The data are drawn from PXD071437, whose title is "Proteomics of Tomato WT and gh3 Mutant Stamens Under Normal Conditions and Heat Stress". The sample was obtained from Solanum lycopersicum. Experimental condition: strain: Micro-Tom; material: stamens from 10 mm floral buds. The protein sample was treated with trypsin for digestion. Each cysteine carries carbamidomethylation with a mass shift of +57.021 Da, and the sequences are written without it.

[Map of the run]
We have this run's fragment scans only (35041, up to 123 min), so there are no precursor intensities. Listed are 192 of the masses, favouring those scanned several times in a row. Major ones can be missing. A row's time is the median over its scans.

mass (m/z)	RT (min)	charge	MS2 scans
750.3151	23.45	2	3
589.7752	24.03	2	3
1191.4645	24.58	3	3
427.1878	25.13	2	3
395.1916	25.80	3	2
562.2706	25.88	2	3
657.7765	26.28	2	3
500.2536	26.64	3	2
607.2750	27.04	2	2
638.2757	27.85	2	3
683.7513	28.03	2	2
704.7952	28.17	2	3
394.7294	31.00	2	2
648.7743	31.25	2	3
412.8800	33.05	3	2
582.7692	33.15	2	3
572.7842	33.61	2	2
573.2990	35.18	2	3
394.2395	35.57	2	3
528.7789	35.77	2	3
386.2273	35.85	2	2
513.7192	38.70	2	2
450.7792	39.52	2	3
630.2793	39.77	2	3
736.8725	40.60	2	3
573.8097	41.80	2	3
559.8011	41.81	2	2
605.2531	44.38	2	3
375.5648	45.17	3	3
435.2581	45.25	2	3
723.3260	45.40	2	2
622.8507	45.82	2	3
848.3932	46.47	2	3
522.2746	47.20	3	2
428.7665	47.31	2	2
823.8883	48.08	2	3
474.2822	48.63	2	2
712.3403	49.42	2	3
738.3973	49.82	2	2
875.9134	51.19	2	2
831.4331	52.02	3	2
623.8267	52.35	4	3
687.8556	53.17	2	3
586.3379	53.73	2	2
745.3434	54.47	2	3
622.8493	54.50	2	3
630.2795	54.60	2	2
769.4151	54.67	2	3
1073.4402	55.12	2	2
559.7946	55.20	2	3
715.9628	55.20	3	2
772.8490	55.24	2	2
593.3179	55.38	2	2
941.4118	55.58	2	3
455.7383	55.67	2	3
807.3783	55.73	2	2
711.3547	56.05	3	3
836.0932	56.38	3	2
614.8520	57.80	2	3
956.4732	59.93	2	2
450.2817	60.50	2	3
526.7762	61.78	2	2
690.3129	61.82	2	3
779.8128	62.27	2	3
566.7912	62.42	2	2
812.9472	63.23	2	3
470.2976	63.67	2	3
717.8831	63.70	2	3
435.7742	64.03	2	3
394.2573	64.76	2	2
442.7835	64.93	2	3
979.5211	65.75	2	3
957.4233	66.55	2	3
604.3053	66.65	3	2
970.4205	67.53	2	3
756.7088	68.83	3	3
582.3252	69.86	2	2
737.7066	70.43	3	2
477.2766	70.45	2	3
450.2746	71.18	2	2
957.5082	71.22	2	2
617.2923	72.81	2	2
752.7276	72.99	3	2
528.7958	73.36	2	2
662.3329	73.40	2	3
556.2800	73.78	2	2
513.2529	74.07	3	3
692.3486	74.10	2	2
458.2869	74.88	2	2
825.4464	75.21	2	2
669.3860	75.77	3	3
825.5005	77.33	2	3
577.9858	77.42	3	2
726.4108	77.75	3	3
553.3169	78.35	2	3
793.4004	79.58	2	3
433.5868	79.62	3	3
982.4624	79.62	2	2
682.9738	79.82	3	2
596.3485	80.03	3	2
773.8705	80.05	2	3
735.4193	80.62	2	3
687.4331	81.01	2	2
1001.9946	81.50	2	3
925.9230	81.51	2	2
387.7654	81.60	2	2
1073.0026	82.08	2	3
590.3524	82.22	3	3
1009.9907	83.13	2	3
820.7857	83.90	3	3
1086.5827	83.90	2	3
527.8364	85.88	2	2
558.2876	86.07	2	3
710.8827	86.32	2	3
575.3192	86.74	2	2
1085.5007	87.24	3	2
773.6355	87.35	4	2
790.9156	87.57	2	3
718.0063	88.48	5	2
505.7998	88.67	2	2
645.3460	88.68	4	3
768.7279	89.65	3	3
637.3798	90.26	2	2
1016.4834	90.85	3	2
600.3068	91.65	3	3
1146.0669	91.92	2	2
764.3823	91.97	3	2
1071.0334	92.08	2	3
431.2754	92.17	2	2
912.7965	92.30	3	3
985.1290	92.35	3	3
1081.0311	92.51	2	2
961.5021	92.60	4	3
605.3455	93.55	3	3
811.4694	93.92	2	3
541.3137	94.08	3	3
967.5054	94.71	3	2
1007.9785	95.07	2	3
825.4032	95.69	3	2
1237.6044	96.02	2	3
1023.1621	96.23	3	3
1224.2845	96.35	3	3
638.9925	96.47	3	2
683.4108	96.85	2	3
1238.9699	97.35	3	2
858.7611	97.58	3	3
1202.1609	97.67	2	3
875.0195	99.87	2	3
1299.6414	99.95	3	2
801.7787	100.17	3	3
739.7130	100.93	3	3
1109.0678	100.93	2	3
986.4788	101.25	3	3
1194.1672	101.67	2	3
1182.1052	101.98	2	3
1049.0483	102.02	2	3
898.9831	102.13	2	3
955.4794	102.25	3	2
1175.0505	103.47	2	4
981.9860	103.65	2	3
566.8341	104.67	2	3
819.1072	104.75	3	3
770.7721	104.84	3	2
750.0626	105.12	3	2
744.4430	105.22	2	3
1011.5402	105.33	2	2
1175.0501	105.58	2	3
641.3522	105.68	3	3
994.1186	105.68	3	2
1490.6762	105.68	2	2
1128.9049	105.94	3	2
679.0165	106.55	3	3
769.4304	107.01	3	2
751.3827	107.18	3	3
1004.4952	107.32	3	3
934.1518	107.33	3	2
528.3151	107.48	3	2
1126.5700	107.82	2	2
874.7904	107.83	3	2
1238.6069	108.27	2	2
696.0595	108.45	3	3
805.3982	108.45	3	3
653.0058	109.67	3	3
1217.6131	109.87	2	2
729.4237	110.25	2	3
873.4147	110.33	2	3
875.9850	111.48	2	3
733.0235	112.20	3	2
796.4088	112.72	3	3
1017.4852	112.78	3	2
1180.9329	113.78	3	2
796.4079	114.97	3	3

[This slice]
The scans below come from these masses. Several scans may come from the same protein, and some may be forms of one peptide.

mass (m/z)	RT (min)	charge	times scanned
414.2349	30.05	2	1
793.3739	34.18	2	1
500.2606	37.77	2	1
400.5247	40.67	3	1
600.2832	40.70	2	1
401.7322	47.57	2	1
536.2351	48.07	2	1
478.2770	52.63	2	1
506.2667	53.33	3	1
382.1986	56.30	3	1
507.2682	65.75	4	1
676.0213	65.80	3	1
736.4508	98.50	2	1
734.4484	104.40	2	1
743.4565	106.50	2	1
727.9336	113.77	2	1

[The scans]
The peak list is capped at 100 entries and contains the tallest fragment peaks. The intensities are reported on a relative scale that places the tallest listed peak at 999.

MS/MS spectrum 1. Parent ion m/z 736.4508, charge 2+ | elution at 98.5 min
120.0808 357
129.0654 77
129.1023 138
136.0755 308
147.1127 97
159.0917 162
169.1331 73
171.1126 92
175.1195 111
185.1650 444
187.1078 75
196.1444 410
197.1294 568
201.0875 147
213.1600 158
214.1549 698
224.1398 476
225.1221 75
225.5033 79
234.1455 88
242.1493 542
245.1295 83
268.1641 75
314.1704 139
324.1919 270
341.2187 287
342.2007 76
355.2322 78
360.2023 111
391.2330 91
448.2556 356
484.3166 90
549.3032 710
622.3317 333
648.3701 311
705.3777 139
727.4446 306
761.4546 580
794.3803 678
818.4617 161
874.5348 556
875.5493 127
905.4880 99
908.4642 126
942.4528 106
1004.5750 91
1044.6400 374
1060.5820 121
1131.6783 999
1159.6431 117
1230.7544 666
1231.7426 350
Best hit: QLVSGLLLVTGPFK
Estimated confidence: very high, 99%
Protein: Large ribosomal subunit protein uL6 N-terminal domain-containing protein (LOC101252946, A0A3Q7ISV4)
Fragment matches: 120.08 is F immonium | 129.10 is y1-H2O | 147.11 is y1 | 171.11 is internal-GL | 185.17 is internal-LV-CO | 187.11 is internal-VS | 213.16 is internal-LV | 214.15 is a2 | 224.14 is b2-H2O | 225.12 is b2-NH3 | 242.15 is b2 | 245.13 is internal-PF | 324.19 is b3-NH3 | 341.22 is b3 | 391.23 is y3 | 448.26 is y4 | 549.30 is y5 | 648.37 is y6 | 727.44 is prec-H2O²⁺ | 761.45 is y7 | 874.53 is y8 | 1044.64 is y10 | 1131.68 is y11 | 1230.75 is y12

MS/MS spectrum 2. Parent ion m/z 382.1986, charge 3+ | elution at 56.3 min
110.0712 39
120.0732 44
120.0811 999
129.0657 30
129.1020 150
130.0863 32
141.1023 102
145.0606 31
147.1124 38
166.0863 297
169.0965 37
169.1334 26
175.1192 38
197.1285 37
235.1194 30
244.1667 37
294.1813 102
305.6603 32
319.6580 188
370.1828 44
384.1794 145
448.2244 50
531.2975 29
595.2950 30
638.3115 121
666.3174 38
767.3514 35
Best hit: SGMKPHELVF
Estimated confidence: high, 90%
Protein: Large ribosomal subunit protein uL6 N-terminal domain-containing protein (LOC101252946, A0A3Q7ISV4)
Fragment matches: 110.07 is H immonium | 120.08 is F immonium | 145.06 is b2 | 166.09 is y1 | 235.12 is internal-PH | 319.66 is b6²⁺ | 384.18 is b7²⁺ | 638.31 is b6 | 767.35 is b7

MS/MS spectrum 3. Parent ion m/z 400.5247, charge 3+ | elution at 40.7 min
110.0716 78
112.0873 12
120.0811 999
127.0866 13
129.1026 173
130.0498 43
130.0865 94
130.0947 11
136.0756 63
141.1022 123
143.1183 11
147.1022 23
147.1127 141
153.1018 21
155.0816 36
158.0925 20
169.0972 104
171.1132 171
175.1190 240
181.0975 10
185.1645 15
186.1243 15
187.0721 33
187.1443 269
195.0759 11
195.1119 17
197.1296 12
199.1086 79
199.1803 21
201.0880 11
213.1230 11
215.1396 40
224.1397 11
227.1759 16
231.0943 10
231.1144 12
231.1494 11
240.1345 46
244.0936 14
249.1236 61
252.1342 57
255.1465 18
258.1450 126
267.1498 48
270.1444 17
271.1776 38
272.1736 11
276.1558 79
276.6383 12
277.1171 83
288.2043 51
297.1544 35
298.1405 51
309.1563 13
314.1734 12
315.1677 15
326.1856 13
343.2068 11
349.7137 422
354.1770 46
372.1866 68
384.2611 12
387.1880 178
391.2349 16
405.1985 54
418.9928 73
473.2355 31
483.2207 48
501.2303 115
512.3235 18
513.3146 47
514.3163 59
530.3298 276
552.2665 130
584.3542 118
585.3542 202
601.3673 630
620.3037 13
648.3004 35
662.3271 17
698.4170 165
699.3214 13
Best hit: KGEGEFFEEK
Estimated confidence: very high, 99%
Protein: Large ribosomal subunit protein uL6 N-terminal domain-containing protein (LOC101252946, A0A3Q7ISV4)
Fragment matches: 120.08 is F immonium | 129.10 is y1-H2O | 130.09 is y1-NH3 | 147.11 is y1 | 169.10 is b2-NH3 | 186.12 is b2 | 244.09 is internal-GEG | 258.15 is y2-H2O | 276.16 is y2 | 276.64 is y4²⁺ | 297.15 is b3-H2O | 298.14 is b3-NH3 | 315.17 is b3 | 354.18 is b4-H2O | 372.19 is b4 | 387.19 is y3-H2O | 405.20 is y3 | 473.24 is a5 | 483.22 is b5-H2O | 501.23 is b5 | 552.27 is y4 | 620.30 is a6 | 648.30 is b6

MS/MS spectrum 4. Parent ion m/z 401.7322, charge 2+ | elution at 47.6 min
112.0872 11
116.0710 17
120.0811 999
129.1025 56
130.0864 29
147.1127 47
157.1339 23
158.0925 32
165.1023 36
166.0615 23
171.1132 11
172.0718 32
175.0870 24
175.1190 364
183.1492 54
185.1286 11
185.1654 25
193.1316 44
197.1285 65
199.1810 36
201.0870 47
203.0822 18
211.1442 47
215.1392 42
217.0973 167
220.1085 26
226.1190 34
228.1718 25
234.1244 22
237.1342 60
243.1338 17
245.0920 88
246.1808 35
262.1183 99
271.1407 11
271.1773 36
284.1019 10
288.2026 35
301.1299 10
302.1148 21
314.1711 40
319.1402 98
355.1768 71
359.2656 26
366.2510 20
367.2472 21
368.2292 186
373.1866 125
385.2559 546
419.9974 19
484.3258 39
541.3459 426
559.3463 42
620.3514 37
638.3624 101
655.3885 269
Best hit: FNGVPLR
Estimated confidence: very high, 99%
Protein: Large ribosomal subunit protein uL6 N-terminal domain-containing protein (LOC101252946, A0A3Q7ISV4)
Fragment matches: 112.09 is R-NH3 immonium | 120.08 is F immonium | 158.09 is y1-NH3 | 172.07 is internal-NG | 175.12 is y1 | 183.15 is internal-PL-CO | 197.13 is internal-VP | 211.14 is internal-PL | 234.12 is a2 | 245.09 is b2-NH3 | 262.12 is b2 | 271.14 is internal-NGV | 271.18 is y5²⁺ | 288.20 is y2 | 301.13 is b3-H2O | 302.11 is b3-NH3 | 319.14 is b3 | 367.25 is y3-H2O | 368.23 is y3-NH3 | 385.26 is y3 | 484.33 is y4 | 541.35 is y5 | 638.36 is y6-NH3 | 655.39 is y6

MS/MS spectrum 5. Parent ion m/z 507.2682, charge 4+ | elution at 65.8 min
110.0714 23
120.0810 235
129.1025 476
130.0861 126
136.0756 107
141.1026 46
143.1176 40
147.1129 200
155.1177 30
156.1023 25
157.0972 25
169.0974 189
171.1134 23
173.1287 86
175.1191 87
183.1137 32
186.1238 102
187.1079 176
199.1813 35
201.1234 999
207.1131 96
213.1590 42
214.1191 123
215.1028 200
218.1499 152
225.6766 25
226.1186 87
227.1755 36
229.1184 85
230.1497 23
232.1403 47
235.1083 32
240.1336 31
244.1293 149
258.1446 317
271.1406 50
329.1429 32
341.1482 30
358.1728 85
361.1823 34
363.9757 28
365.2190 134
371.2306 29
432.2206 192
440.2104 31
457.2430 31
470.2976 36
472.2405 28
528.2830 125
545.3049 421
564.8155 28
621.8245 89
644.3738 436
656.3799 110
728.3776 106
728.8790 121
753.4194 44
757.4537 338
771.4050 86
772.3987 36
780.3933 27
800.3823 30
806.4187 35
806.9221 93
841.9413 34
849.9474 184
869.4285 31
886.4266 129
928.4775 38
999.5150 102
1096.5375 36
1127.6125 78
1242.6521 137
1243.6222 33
Best hit: VDISGVNVDKIDDKYFAK
Estimated confidence: very high, 99%
Protein: Large ribosomal subunit protein uL6 N-terminal domain-containing protein (LOC101252946, A0A3Q7ISV4)
Fragment matches: 120.08 is F immonium | 129.10 is y1-H2O | 130.09 is y1-NH3 | 136.08 is Y immonium | 147.11 is y1 | 157.10 is internal-GV | 183.11 is y3²⁺ | 186.12 is internal-VN-CO | 187.11 is a2 | 201.12 is y2-NH3 | 214.12 is internal-VN | 215.10 is b2 | 218.15 is y2 | 229.12 is internal-DI | 240.13 is internal-ISG-H2O | 244.13 is internal-DK | 258.14 is internal-ISG | 271.14 is internal-GVN | 358.17 is internal-SGVN | 365.22 is y3 | 457.24 is internal-NVDK | 472.24 is b5 | 528.28 is y4 | 621.82 is y10²⁺ | 656.38 is y5 | 728.38 is y12²⁺ | 728.88 is y12²⁺ M+1 | 771.41 is y6 | 806.42 is y14²⁺ | 849.95 is y15²⁺ | 886.43 is y7 | 999.52 is y8 | 1127.61 is y9 | 1242.65 is y10

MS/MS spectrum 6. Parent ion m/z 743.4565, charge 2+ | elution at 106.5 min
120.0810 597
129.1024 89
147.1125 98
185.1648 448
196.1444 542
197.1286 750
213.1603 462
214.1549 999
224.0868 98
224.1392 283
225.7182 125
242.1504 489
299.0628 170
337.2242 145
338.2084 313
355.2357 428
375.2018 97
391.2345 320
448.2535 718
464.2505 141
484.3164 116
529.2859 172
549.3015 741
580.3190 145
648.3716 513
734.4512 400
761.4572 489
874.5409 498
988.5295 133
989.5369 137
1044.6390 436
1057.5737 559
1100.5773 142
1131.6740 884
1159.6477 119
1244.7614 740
Best hit: QLLSGLLLVTGPFK
Estimated confidence: very high, 99%
Protein: a variant or close relative of Large ribosomal subunit protein uL6 N-terminal domain-containing protein (LOC101252946, A0A3Q7ISV4)
Fragment matches: 120.08 is F immonium | 129.10 is y1-H2O | 147.11 is y1 | 185.16 is internal-LV-CO | 213.16 is internal-LV | 214.15 is a2 | 224.14 is b2-H2O | 242.15 is b2 | 337.22 is b3-H2O | 338.21 is b3-NH3 | 355.24 is b3 | 391.23 is y3 | 448.25 is y4 | 549.30 is y5 | 648.37 is y6 | 734.45 is prec-H2O²⁺ | 761.46 is y7 | 874.54 is y8 | 1044.64 is y10 | 1131.67 is y11 | 1244.76 is y12

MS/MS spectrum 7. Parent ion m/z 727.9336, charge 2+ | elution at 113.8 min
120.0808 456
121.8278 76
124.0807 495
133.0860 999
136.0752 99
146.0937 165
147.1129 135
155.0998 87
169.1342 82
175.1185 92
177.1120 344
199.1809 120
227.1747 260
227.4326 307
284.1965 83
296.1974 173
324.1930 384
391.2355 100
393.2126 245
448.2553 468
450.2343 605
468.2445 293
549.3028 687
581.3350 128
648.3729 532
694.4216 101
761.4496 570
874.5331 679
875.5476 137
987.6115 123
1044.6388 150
Against scan 1, the neutral mass is about 17.03 Da lighter. Shared peaks include scan 1's y1, y3, y4, y5, y6, y7, y8 and y10. Shifted by that mass: scan 1's b3 to 324.19.
Best hit: (-17.03)-QLVSGLLLVTGPFK
Estimated confidence: very high, 99%
Protein: Large ribosomal subunit protein uL6 N-terminal domain-containing protein (LOC101252946, A0A3Q7ISV4)
Fragment matches: 120.08 is F immonium | 147.11 is y1 | 199.18 is internal-LL-CO | 227.17 is internal-LL | 284.20 is internal-GLL | 296.20 is a3 | 324.19 is b3 | 391.24 is y3 | 393.21 is b4-H2O | 448.26 is y4 | 450.23 is b5-H2O | 468.24 is b5 | 549.30 is y5 | 581.34 is b6 | 648.37 is y6 | 694.42 is b7 | 761.45 is y7 | 874.53 is y8 | 987.61 is y9 | 1044.64 is y10

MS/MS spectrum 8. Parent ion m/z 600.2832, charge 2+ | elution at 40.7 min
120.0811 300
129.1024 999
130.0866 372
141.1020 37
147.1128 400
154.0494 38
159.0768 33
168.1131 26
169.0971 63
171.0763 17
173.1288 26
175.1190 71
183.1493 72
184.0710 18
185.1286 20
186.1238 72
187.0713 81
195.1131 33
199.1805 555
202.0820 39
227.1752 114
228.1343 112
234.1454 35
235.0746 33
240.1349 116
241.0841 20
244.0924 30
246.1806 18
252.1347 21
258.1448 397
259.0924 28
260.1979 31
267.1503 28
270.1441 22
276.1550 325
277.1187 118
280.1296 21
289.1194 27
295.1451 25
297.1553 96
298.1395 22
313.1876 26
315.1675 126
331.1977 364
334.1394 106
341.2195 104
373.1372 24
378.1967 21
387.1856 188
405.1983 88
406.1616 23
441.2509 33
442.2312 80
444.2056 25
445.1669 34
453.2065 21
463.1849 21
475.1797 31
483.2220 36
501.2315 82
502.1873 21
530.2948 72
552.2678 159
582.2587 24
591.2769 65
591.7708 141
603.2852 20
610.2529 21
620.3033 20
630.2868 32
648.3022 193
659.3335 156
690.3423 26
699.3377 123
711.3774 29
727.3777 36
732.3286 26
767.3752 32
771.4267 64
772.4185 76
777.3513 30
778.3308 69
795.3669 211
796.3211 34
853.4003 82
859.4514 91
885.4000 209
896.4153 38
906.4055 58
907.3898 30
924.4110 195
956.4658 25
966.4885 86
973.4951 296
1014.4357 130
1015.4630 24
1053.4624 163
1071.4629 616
The same neutral mass as scan 3, at another charge and at about the same time. Shared peaks include scan 3's b2, b3, b5, b6, y1, y2, y3 and y4.
Best hit: KGEGEFFEEK
Estimated confidence: very high, 99%
Protein: Large ribosomal subunit protein uL6 N-terminal domain-containing protein (LOC101252946, A0A3Q7ISV4)
Fragment matches: 120.08 is F immonium | 129.10 is y1-H2O | 130.09 is y1-NH3 | 147.11 is y1 | 159.08 is internal-GE-CO | 168.11 is b2-H2O | 169.10 is b2-NH3 | 186.12 is b2 | 187.07 is internal-GE | 241.08 is internal-EE-H2O | 244.09 is internal-GEG | 258.14 is y2-H2O | 259.09 is internal-EE | 267.15 is internal-FF-CO | 276.16 is y2 | 277.12 is internal-EF | 295.15 is internal-FF | 297.16 is b3-H2O | 298.14 is b3-NH3 | 315.17 is b3 | 334.14 is internal-GEF | 373.14 is internal-GEGE | 387.19 is y3-H2O | 405.20 is y3 | 406.16 is internal-FEE | 463.18 is internal-EGEF | 483.22 is b5-H2O | 501.23 is b5 | 552.27 is y4 | 591.28 is prec-H2O²⁺ | 591.77 is prec-NH3²⁺ | 620.30 is a6 | 630.29 is b6-H2O | 648.30 is b6 | 699.34 is y5 | 767.38 is a7 | 777.35 is b7-H2O | 795.37 is b7 | 885.40 is y7 | 896.42 is a8 | 906.41 is b8-H2O | 907.39 is b8-NH3 | 924.41 is b8 | 1014.44 is y8 | 1053.46 is b9 | 1071.46 is y9

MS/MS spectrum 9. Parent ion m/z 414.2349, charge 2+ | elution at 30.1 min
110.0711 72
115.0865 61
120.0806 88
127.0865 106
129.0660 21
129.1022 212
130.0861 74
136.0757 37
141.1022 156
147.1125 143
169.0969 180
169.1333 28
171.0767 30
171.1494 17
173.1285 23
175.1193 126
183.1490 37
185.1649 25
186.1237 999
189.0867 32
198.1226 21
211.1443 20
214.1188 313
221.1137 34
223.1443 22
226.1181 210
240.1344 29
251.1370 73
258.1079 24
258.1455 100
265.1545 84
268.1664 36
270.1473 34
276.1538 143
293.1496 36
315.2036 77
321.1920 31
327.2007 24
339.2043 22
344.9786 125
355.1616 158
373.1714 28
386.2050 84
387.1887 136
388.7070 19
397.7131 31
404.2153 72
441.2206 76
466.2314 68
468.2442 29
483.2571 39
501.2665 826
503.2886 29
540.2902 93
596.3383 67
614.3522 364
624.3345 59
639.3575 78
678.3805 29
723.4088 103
Best hit: NVLPQEK
Estimated confidence: very high, 99%
Protein: Large ribosomal subunit protein uL6 N-terminal domain-containing protein (LOC101252946, A0A3Q7ISV4)
Fragment matches: 129.10 is y1-H2O | 130.09 is y1-NH3 | 147.11 is y1 | 183.15 is internal-LP-CO | 186.12 is a2 | 198.12 is internal-PQ-CO | 211.14 is internal-LP | 214.12 is b2 | 226.12 is internal-PQ | 251.14 is y4²⁺ | 258.11 is internal-QE | 258.15 is y2-H2O | 276.15 is y2 | 327.20 is b3 | 339.20 is internal-LPQ | 355.16 is internal-PQE | 386.21 is y3-H2O | 387.19 is y3-NH3 | 404.22 is y3 | 468.24 is internal-LPQE | 483.26 is y4-H2O | 501.27 is y4 | 596.34 is y5-H2O | 614.35 is y5

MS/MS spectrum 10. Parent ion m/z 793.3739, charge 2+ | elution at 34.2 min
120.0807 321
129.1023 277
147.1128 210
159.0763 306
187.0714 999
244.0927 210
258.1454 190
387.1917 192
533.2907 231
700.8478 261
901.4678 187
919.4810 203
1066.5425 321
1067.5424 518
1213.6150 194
Best hit: GEGEFFEEKKEEK
Estimated confidence: very high, 99%
Protein: Large ribosomal subunit protein uL6 N-terminal domain-containing protein (LOC101252946, A0A3Q7ISV4)
Fragment matches: 120.08 is F immonium | 129.10 is y1-H2O | 147.11 is y1 | 159.08 is a2 | 187.07 is b2 | 244.09 is b3 | 258.15 is y2-H2O | 387.19 is y3-H2O | 533.29 is y4 | 901.47 is y7-H2O | 919.48 is y7 | 1066.54 is y8 | 1213.62 is y9

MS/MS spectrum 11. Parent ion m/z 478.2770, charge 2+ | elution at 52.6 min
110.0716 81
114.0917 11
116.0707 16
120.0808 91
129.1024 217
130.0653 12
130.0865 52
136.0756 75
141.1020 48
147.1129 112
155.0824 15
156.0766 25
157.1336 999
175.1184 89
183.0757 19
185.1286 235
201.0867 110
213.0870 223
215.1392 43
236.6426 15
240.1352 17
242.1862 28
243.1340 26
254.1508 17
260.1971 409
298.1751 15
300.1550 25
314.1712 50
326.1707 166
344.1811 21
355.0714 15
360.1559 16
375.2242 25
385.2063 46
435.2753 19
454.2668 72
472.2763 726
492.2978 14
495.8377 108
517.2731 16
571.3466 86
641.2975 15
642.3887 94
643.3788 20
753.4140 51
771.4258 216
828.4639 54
Best hit: AIEAVPDLK
Estimated confidence: very high, 99%
Protein: a variant or close relative of Large ribosomal subunit protein uL6 N-terminal domain-containing protein (LOC101252946, A0A3Q7ISV4)
Fragment matches: 129.10 is y1-H2O | 130.09 is y1-NH3 | 147.11 is y1 | 157.13 is a2 | 183.08 is internal-EA-H2O | 185.13 is b2 | 201.09 is internal-EA | 213.09 is internal-PD | 215.14 is internal-IE-CO | 236.64 is y4²⁺ | 242.19 is y2-H2O | 243.13 is internal-IE | 260.20 is y2 | 300.16 is internal-EAV | 314.17 is b3 | 326.17 is internal-PDL | 375.22 is y3 | 385.21 is b4 | 454.27 is y4-H2O | 472.28 is y4 | 571.35 is y5 | 642.39 is y6 | 753.41 is y7-H2O | 771.43 is y7

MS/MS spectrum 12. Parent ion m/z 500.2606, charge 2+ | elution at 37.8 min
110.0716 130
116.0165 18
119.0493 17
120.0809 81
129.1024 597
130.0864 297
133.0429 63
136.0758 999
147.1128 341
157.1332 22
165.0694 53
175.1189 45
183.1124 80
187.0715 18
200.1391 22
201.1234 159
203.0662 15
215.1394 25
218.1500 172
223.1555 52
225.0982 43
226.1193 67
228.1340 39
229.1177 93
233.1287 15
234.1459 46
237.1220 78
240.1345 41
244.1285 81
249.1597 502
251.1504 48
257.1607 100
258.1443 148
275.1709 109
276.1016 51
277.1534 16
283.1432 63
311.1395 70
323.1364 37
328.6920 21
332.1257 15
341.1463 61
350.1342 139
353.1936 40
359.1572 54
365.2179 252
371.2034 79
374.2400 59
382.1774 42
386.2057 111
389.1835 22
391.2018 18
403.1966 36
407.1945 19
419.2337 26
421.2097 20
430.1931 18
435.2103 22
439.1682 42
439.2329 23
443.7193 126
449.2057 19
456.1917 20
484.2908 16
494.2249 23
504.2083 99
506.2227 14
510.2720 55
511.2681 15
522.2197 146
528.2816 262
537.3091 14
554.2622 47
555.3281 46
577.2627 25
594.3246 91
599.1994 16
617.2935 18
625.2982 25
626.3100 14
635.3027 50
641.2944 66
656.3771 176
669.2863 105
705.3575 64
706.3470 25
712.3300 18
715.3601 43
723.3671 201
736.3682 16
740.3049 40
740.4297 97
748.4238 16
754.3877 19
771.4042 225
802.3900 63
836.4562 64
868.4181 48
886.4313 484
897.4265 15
Compared with scan 5, this peptide measures about 1026.54 Da lighter. The peaks in common include that scan's y1, y2, y3, y4, y5, y6 and y7.
Best hit: IDDKYFAK
Estimated confidence: very high, 99%
Protein: Large ribosomal subunit protein uL6 N-terminal domain-containing protein (LOC101252946, A0A3Q7ISV4)
Fragment matches: 120.08 is F immonium | 129.10 is y1-H2O | 130.09 is y1-NH3 | 136.08 is Y immonium | 147.11 is y1 | 200.14 is y2-H2O | 201.12 is a2 | 218.15 is y2 | 229.12 is b2 | 244.13 is internal-DK | 283.14 is internal-YF-CO | 311.14 is internal-YF | 328.69 is y5²⁺ | 359.16 is internal-DDK | 365.22 is y3 | 382.18 is internal-YFA | 386.21 is y6²⁺ | 407.19 is internal-DKY | 435.21 is y7-NH3²⁺ | 439.23 is internal-KYF | 443.72 is y7²⁺ | 510.27 is y4-H2O | 522.22 is internal-DDKY | 528.28 is y4 | 554.26 is internal-DKYF | 617.29 is b5-H2O | 635.30 is b5 | 656.38 is y5 | 771.40 is y6 | 868.42 is y7-H2O | 886.43 is y7

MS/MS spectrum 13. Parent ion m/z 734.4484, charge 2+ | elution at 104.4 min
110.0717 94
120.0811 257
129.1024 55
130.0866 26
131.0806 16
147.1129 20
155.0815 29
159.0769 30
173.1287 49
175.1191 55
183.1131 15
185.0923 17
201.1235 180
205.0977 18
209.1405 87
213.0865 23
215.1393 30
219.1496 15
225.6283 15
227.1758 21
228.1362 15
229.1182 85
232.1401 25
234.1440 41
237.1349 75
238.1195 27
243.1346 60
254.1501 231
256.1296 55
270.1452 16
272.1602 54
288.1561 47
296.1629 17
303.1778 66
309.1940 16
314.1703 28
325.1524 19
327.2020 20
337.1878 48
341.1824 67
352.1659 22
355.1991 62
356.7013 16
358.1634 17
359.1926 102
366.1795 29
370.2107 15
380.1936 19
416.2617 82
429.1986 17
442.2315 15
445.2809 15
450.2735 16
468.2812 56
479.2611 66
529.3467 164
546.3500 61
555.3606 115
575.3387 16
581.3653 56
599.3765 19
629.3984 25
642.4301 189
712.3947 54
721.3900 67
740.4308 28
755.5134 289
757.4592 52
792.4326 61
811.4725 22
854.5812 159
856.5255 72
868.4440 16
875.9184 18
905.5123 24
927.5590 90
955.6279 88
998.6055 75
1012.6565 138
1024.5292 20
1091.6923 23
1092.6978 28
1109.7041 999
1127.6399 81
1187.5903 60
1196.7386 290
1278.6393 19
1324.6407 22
Best hit: ASISPGTVLIILAGR
Estimated confidence: very high, 99%
Protein: a variant or close relative of Large ribosomal subunit protein uL6 N-terminal domain-containing protein (LOC101252946, A0A3Q7ISV4)
Fragment matches: 131.08 is a2 | 155.08 is internal-PG | 159.08 is b2 | 173.13 is internal-SI-CO | 175.12 is y1 | 183.11 is internal-SI-H2O | 185.09 is internal-SP | 201.12 is internal-SI | 227.18 is internal-LI | 232.14 is y2 | 238.12 is internal-PGT-H2O | 254.15 is b3-H2O | 256.13 is internal-PGT | 270.15 is internal-SIS-H2O | 272.16 is b3 | 288.16 is internal-SIS | 303.18 is y3 | 341.18 is b4-H2O | 355.20 is internal-ISPG | 359.19 is b4 | 416.26 is y4 | 468.28 is internal-PGTVL | 529.35 is y5 | 546.35 is y11-H2O²⁺ | 555.36 is y11²⁺ | 581.37 is internal-PGTVLI | 642.43 is y6 | 755.51 is y7 | 854.58 is y8 | 955.63 is y9 | 1012.66 is y10 | 1091.69 is y11-H2O | 1092.70 is y11-H2O M+1 | 1109.70 is y11 | 1196.74 is y12
Another precursor seems to contribute: HVEIIEAIDEELVHEIVSK (3+, m/z 734.73): 147.11 is y1 | 234.14 is y2 | 237.13 is b2 | 366.18 is b3 | 479.26 is b4 | 575.34 is y5 | 712.39 is y6 | 721.39 is b6 | 811.47 is y7 | 905.51 is b8

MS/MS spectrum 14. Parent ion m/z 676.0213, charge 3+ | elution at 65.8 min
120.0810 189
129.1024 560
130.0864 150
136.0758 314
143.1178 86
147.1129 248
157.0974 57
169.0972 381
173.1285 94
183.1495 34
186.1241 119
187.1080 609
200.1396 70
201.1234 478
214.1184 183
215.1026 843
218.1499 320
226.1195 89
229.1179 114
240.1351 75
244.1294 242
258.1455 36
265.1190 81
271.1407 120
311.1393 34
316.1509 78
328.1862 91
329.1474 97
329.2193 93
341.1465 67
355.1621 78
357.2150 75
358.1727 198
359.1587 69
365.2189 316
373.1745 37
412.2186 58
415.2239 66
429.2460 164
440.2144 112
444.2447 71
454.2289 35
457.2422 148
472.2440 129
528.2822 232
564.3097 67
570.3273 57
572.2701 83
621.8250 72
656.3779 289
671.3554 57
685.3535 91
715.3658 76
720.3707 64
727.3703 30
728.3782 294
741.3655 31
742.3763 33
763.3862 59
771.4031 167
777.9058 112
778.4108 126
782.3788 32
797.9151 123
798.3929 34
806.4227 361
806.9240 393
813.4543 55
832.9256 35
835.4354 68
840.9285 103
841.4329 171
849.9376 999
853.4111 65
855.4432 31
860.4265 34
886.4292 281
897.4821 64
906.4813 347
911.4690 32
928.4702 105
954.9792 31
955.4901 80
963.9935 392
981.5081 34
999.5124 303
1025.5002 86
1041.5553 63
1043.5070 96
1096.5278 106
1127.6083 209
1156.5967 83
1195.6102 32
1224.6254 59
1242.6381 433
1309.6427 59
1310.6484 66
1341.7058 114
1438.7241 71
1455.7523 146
The same neutral mass as scan 5, in a different charge state and at about the same time. Recurring here: scan 5's y7, y8, y9, y10, y10²⁺, y12²⁺, y14²⁺ and y15²⁺.
Best hit: VDISGVNVDKIDDKYFAK
Estimated confidence: very high, 99%
Protein: Large ribosomal subunit protein uL6 N-terminal domain-containing protein (LOC101252946, A0A3Q7ISV4)
Fragment matches: 120.08 is F immonium | 129.10 is y1-H2O | 130.09 is y1-NH3 | 136.08 is Y immonium | 147.11 is y1 | 157.10 is internal-GV | 186.12 is internal-VN-CO | 187.11 is a2 | 200.14 is y2-H2O | 201.12 is y2-NH3 | 214.12 is internal-VN | 215.10 is b2 | 218.15 is y2 | 229.12 is internal-DI | 240.14 is internal-ISG-H2O | 244.13 is internal-DK | 258.15 is internal-ISG | 271.14 is internal-GVN | 311.14 is internal-YF | 316.15 is internal-DIS | 328.19 is b3 | 329.15 is internal-NVD | 357.22 is internal-DKI | 358.17 is internal-SGVN | 359.16 is internal-DDK | 365.22 is y3 | 373.17 is internal-DISG | 415.22 is b4 | 444.24 is a5 | 454.23 is b5-H2O | 457.24 is internal-NVDK | 472.24 is b5 | 528.28 is y4 | 564.31 is y9²⁺ | 621.83 is y10²⁺ | 656.38 is y5 | 671.36 is y11²⁺ | 685.35 is b7 | 728.38 is y12²⁺ | 771.40 is y6 | 777.91 is y13²⁺ | 778.41 is y13²⁺ M+1 | 797.92 is y14-NH3²⁺ | 806.42 is y14²⁺ | 806.92 is y14²⁺ M+1 | 840.93 is y15-H2O²⁺ | 841.43 is y15-NH3²⁺ | 849.94 is y15²⁺ | 886.43 is y7 | 897.48 is y16-H2O²⁺ | 906.48 is y16²⁺ | 955.49 is y17-NH3²⁺ | 963.99 is y17²⁺ | 981.51 is y8-H2O | 999.51 is y8 | 1127.61 is y9 | 1224.63 is y10-H2O | 1242.64 is y10 | 1341.71 is y11 | 1438.72 is y12-NH3 | 1455.75 is y12

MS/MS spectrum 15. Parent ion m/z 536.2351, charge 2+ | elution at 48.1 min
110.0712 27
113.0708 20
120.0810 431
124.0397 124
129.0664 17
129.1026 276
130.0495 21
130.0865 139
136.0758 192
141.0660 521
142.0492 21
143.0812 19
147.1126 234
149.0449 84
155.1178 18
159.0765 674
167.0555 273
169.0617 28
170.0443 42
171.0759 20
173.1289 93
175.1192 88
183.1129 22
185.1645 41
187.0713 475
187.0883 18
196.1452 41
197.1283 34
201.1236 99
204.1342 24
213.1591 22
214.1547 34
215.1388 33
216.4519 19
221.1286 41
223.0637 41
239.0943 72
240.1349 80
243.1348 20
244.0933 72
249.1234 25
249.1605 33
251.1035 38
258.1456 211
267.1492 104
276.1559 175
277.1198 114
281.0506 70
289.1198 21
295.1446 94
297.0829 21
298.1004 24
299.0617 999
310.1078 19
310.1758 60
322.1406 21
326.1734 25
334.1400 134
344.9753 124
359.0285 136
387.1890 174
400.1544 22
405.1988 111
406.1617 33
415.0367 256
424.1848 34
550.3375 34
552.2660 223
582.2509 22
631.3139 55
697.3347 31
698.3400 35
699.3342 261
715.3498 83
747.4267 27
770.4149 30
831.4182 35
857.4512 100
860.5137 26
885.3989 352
Against scan 8, the neutral mass is about 128.10 Da lighter. Recurring here: scan 8's y1, y2, y3, y4, y5 and y7. Moved by the same mass: that scan's b3 to 187.07 (b2 here).
Best hit: GEGEFFEEK
Estimated confidence: very high, 99%
Protein: Large ribosomal subunit protein uL6 N-terminal domain-containing protein (LOC101252946, A0A3Q7ISV4)
Fragment matches: 120.08 is F immonium | 129.10 is y1-H2O | 130.09 is y1-NH3 | 147.11 is y1 | 159.08 is a2 | 169.06 is b2-H2O | 187.07 is b2 | 244.09 is b3 | 258.15 is y2-H2O | 276.16 is y2 | 334.14 is internal-GEF | 387.19 is y3-H2O | 405.20 is y3 | 406.16 is internal-FEE | 424.18 is internal-EFF | 552.27 is y4 | 699.33 is y5 | 885.40 is y7

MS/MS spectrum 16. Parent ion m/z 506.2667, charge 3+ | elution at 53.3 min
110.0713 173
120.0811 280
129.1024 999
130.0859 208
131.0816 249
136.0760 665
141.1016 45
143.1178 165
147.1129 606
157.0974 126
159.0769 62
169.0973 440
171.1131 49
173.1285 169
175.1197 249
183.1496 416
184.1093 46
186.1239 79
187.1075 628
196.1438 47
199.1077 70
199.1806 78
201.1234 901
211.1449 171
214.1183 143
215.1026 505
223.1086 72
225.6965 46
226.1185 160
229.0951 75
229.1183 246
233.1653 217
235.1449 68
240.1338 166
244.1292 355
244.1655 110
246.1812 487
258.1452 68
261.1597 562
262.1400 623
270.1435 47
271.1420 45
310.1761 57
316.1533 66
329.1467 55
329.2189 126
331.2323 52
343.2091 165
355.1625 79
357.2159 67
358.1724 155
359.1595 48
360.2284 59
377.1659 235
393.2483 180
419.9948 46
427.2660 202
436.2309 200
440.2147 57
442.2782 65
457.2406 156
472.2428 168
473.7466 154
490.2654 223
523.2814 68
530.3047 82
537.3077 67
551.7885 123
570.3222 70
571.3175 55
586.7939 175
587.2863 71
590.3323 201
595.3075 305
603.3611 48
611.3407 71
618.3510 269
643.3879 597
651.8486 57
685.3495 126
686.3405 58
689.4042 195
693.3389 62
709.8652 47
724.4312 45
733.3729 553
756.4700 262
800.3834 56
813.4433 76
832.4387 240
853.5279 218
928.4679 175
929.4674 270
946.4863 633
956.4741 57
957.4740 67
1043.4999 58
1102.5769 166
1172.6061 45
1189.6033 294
Compared with scan 14, the neutral mass is about 509.26 Da lighter. Shared peaks include scan 14's b2, b5, b7 and y1. Moved by the same mass: that scan's y6 to 262.14 (y2 here), y7 to 377.17 (y3 here), y9 to 618.35 (y5 here), y10 to 733.37 (y6 here), y11 to 832.44 (y7 here).
Best hit: VDISGVNVDKIDDK
Estimated confidence: very high, 99%
Protein: Large ribosomal subunit protein uL6 N-terminal domain-containing protein (LOC101252946, A0A3Q7ISV4)
Fragment matches: 129.10 is y1-H2O | 130.09 is y1-NH3 | 147.11 is y1 | 187.11 is a2 | 215.10 is b2 | 240.13 is internal-ISG-H2O | 244.13 is y2-H2O | 258.15 is internal-ISG | 262.14 is y2 | 271.14 is internal-GVN | 310.18 is b3-H2O | 316.15 is internal-DIS | 329.15 is internal-NVD | 357.22 is internal-DKI | 358.17 is internal-SGVN | 359.16 is y3-H2O | 377.17 is y3 | 457.24 is internal-NVDK | 472.24 is b5 | 473.75 is y8²⁺ | 523.28 is y9²⁺ | 551.79 is y10²⁺ | 586.79 is y11-NH3²⁺ | 595.31 is y11²⁺ | 618.35 is y5 | 651.85 is y12²⁺ | 685.35 is b7 | 733.37 is y6 | 832.44 is y7 | 928.47 is y8-H2O | 929.47 is y8-NH3 | 946.49 is y8 | 1102.58 is y10 | 1189.60 is y11

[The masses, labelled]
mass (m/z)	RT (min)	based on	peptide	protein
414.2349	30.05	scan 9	NVLPQEK	Large ribosomal subunit protein uL6 N-terminal domain-containing protein (A0A3Q7ISV4)
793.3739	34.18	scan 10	GEGEFFEEKKEEK	Large ribosomal subunit protein uL6 N-terminal domain-containing protein (A0A3Q7ISV4)
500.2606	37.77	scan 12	IDDKYFAK	Large ribosomal subunit protein uL6 N-terminal domain-containing protein (A0A3Q7ISV4)
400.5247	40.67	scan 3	KGEGEFFEEK	Large ribosomal subunit protein uL6 N-terminal domain-containing protein (A0A3Q7ISV4)
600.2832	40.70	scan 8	KGEGEFFEEK	Large ribosomal subunit protein uL6 N-terminal domain-containing protein (A0A3Q7ISV4)
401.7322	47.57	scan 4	FNGVPLR	Large ribosomal subunit protein uL6 N-terminal domain-containing protein (A0A3Q7ISV4)
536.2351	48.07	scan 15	GEGEFFEEK	Large ribosomal subunit protein uL6 N-terminal domain-containing protein (A0A3Q7ISV4)
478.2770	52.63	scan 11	AIEAVPDLK	a variant or close relative of Large ribosomal subunit protein uL6 N-terminal domain-containing protein (A0A3Q7ISV4)
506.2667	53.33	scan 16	VDISGVNVDKIDDK	Large ribosomal subunit protein uL6 N-terminal domain-containing protein (A0A3Q7ISV4)
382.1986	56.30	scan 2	SGMKPHELVF	Large ribosomal subunit protein uL6 N-terminal domain-containing protein (A0A3Q7ISV4)
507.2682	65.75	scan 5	VDISGVNVDKIDDKYFAK	Large ribosomal subunit protein uL6 N-terminal domain-containing protein (A0A3Q7ISV4)
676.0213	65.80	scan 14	VDISGVNVDKIDDKYFAK	Large ribosomal subunit protein uL6 N-terminal domain-containing protein (A0A3Q7ISV4)
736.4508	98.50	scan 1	QLVSGLLLVTGPFK	Large ribosomal subunit protein uL6 N-terminal domain-containing protein (A0A3Q7ISV4)
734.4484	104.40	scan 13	ASISPGTVLIILAGR	a variant or close relative of Large ribosomal subunit protein uL6 N-terminal domain-containing protein (A0A3Q7ISV4)
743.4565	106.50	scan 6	QLLSGLLLVTGPFK	a variant or close relative of Large ribosomal subunit protein uL6 N-terminal domain-containing protein (A0A3Q7ISV4)
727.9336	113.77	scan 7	(-17.03)-QLVSGLLLVTGPFK	Large ribosomal subunit protein uL6 N-terminal domain-containing protein (A0A3Q7ISV4)

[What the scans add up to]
- Scans 1, 2, 3, 4, 5, 6, 7, 8, 9, 10, 11, 12, 13, 14, 15 and 16: 13 peptides of Large ribosomal subunit protein uL6 N-terminal domain-containing protein (LOC101252946, A0A3Q7ISV4) or of its close relatives.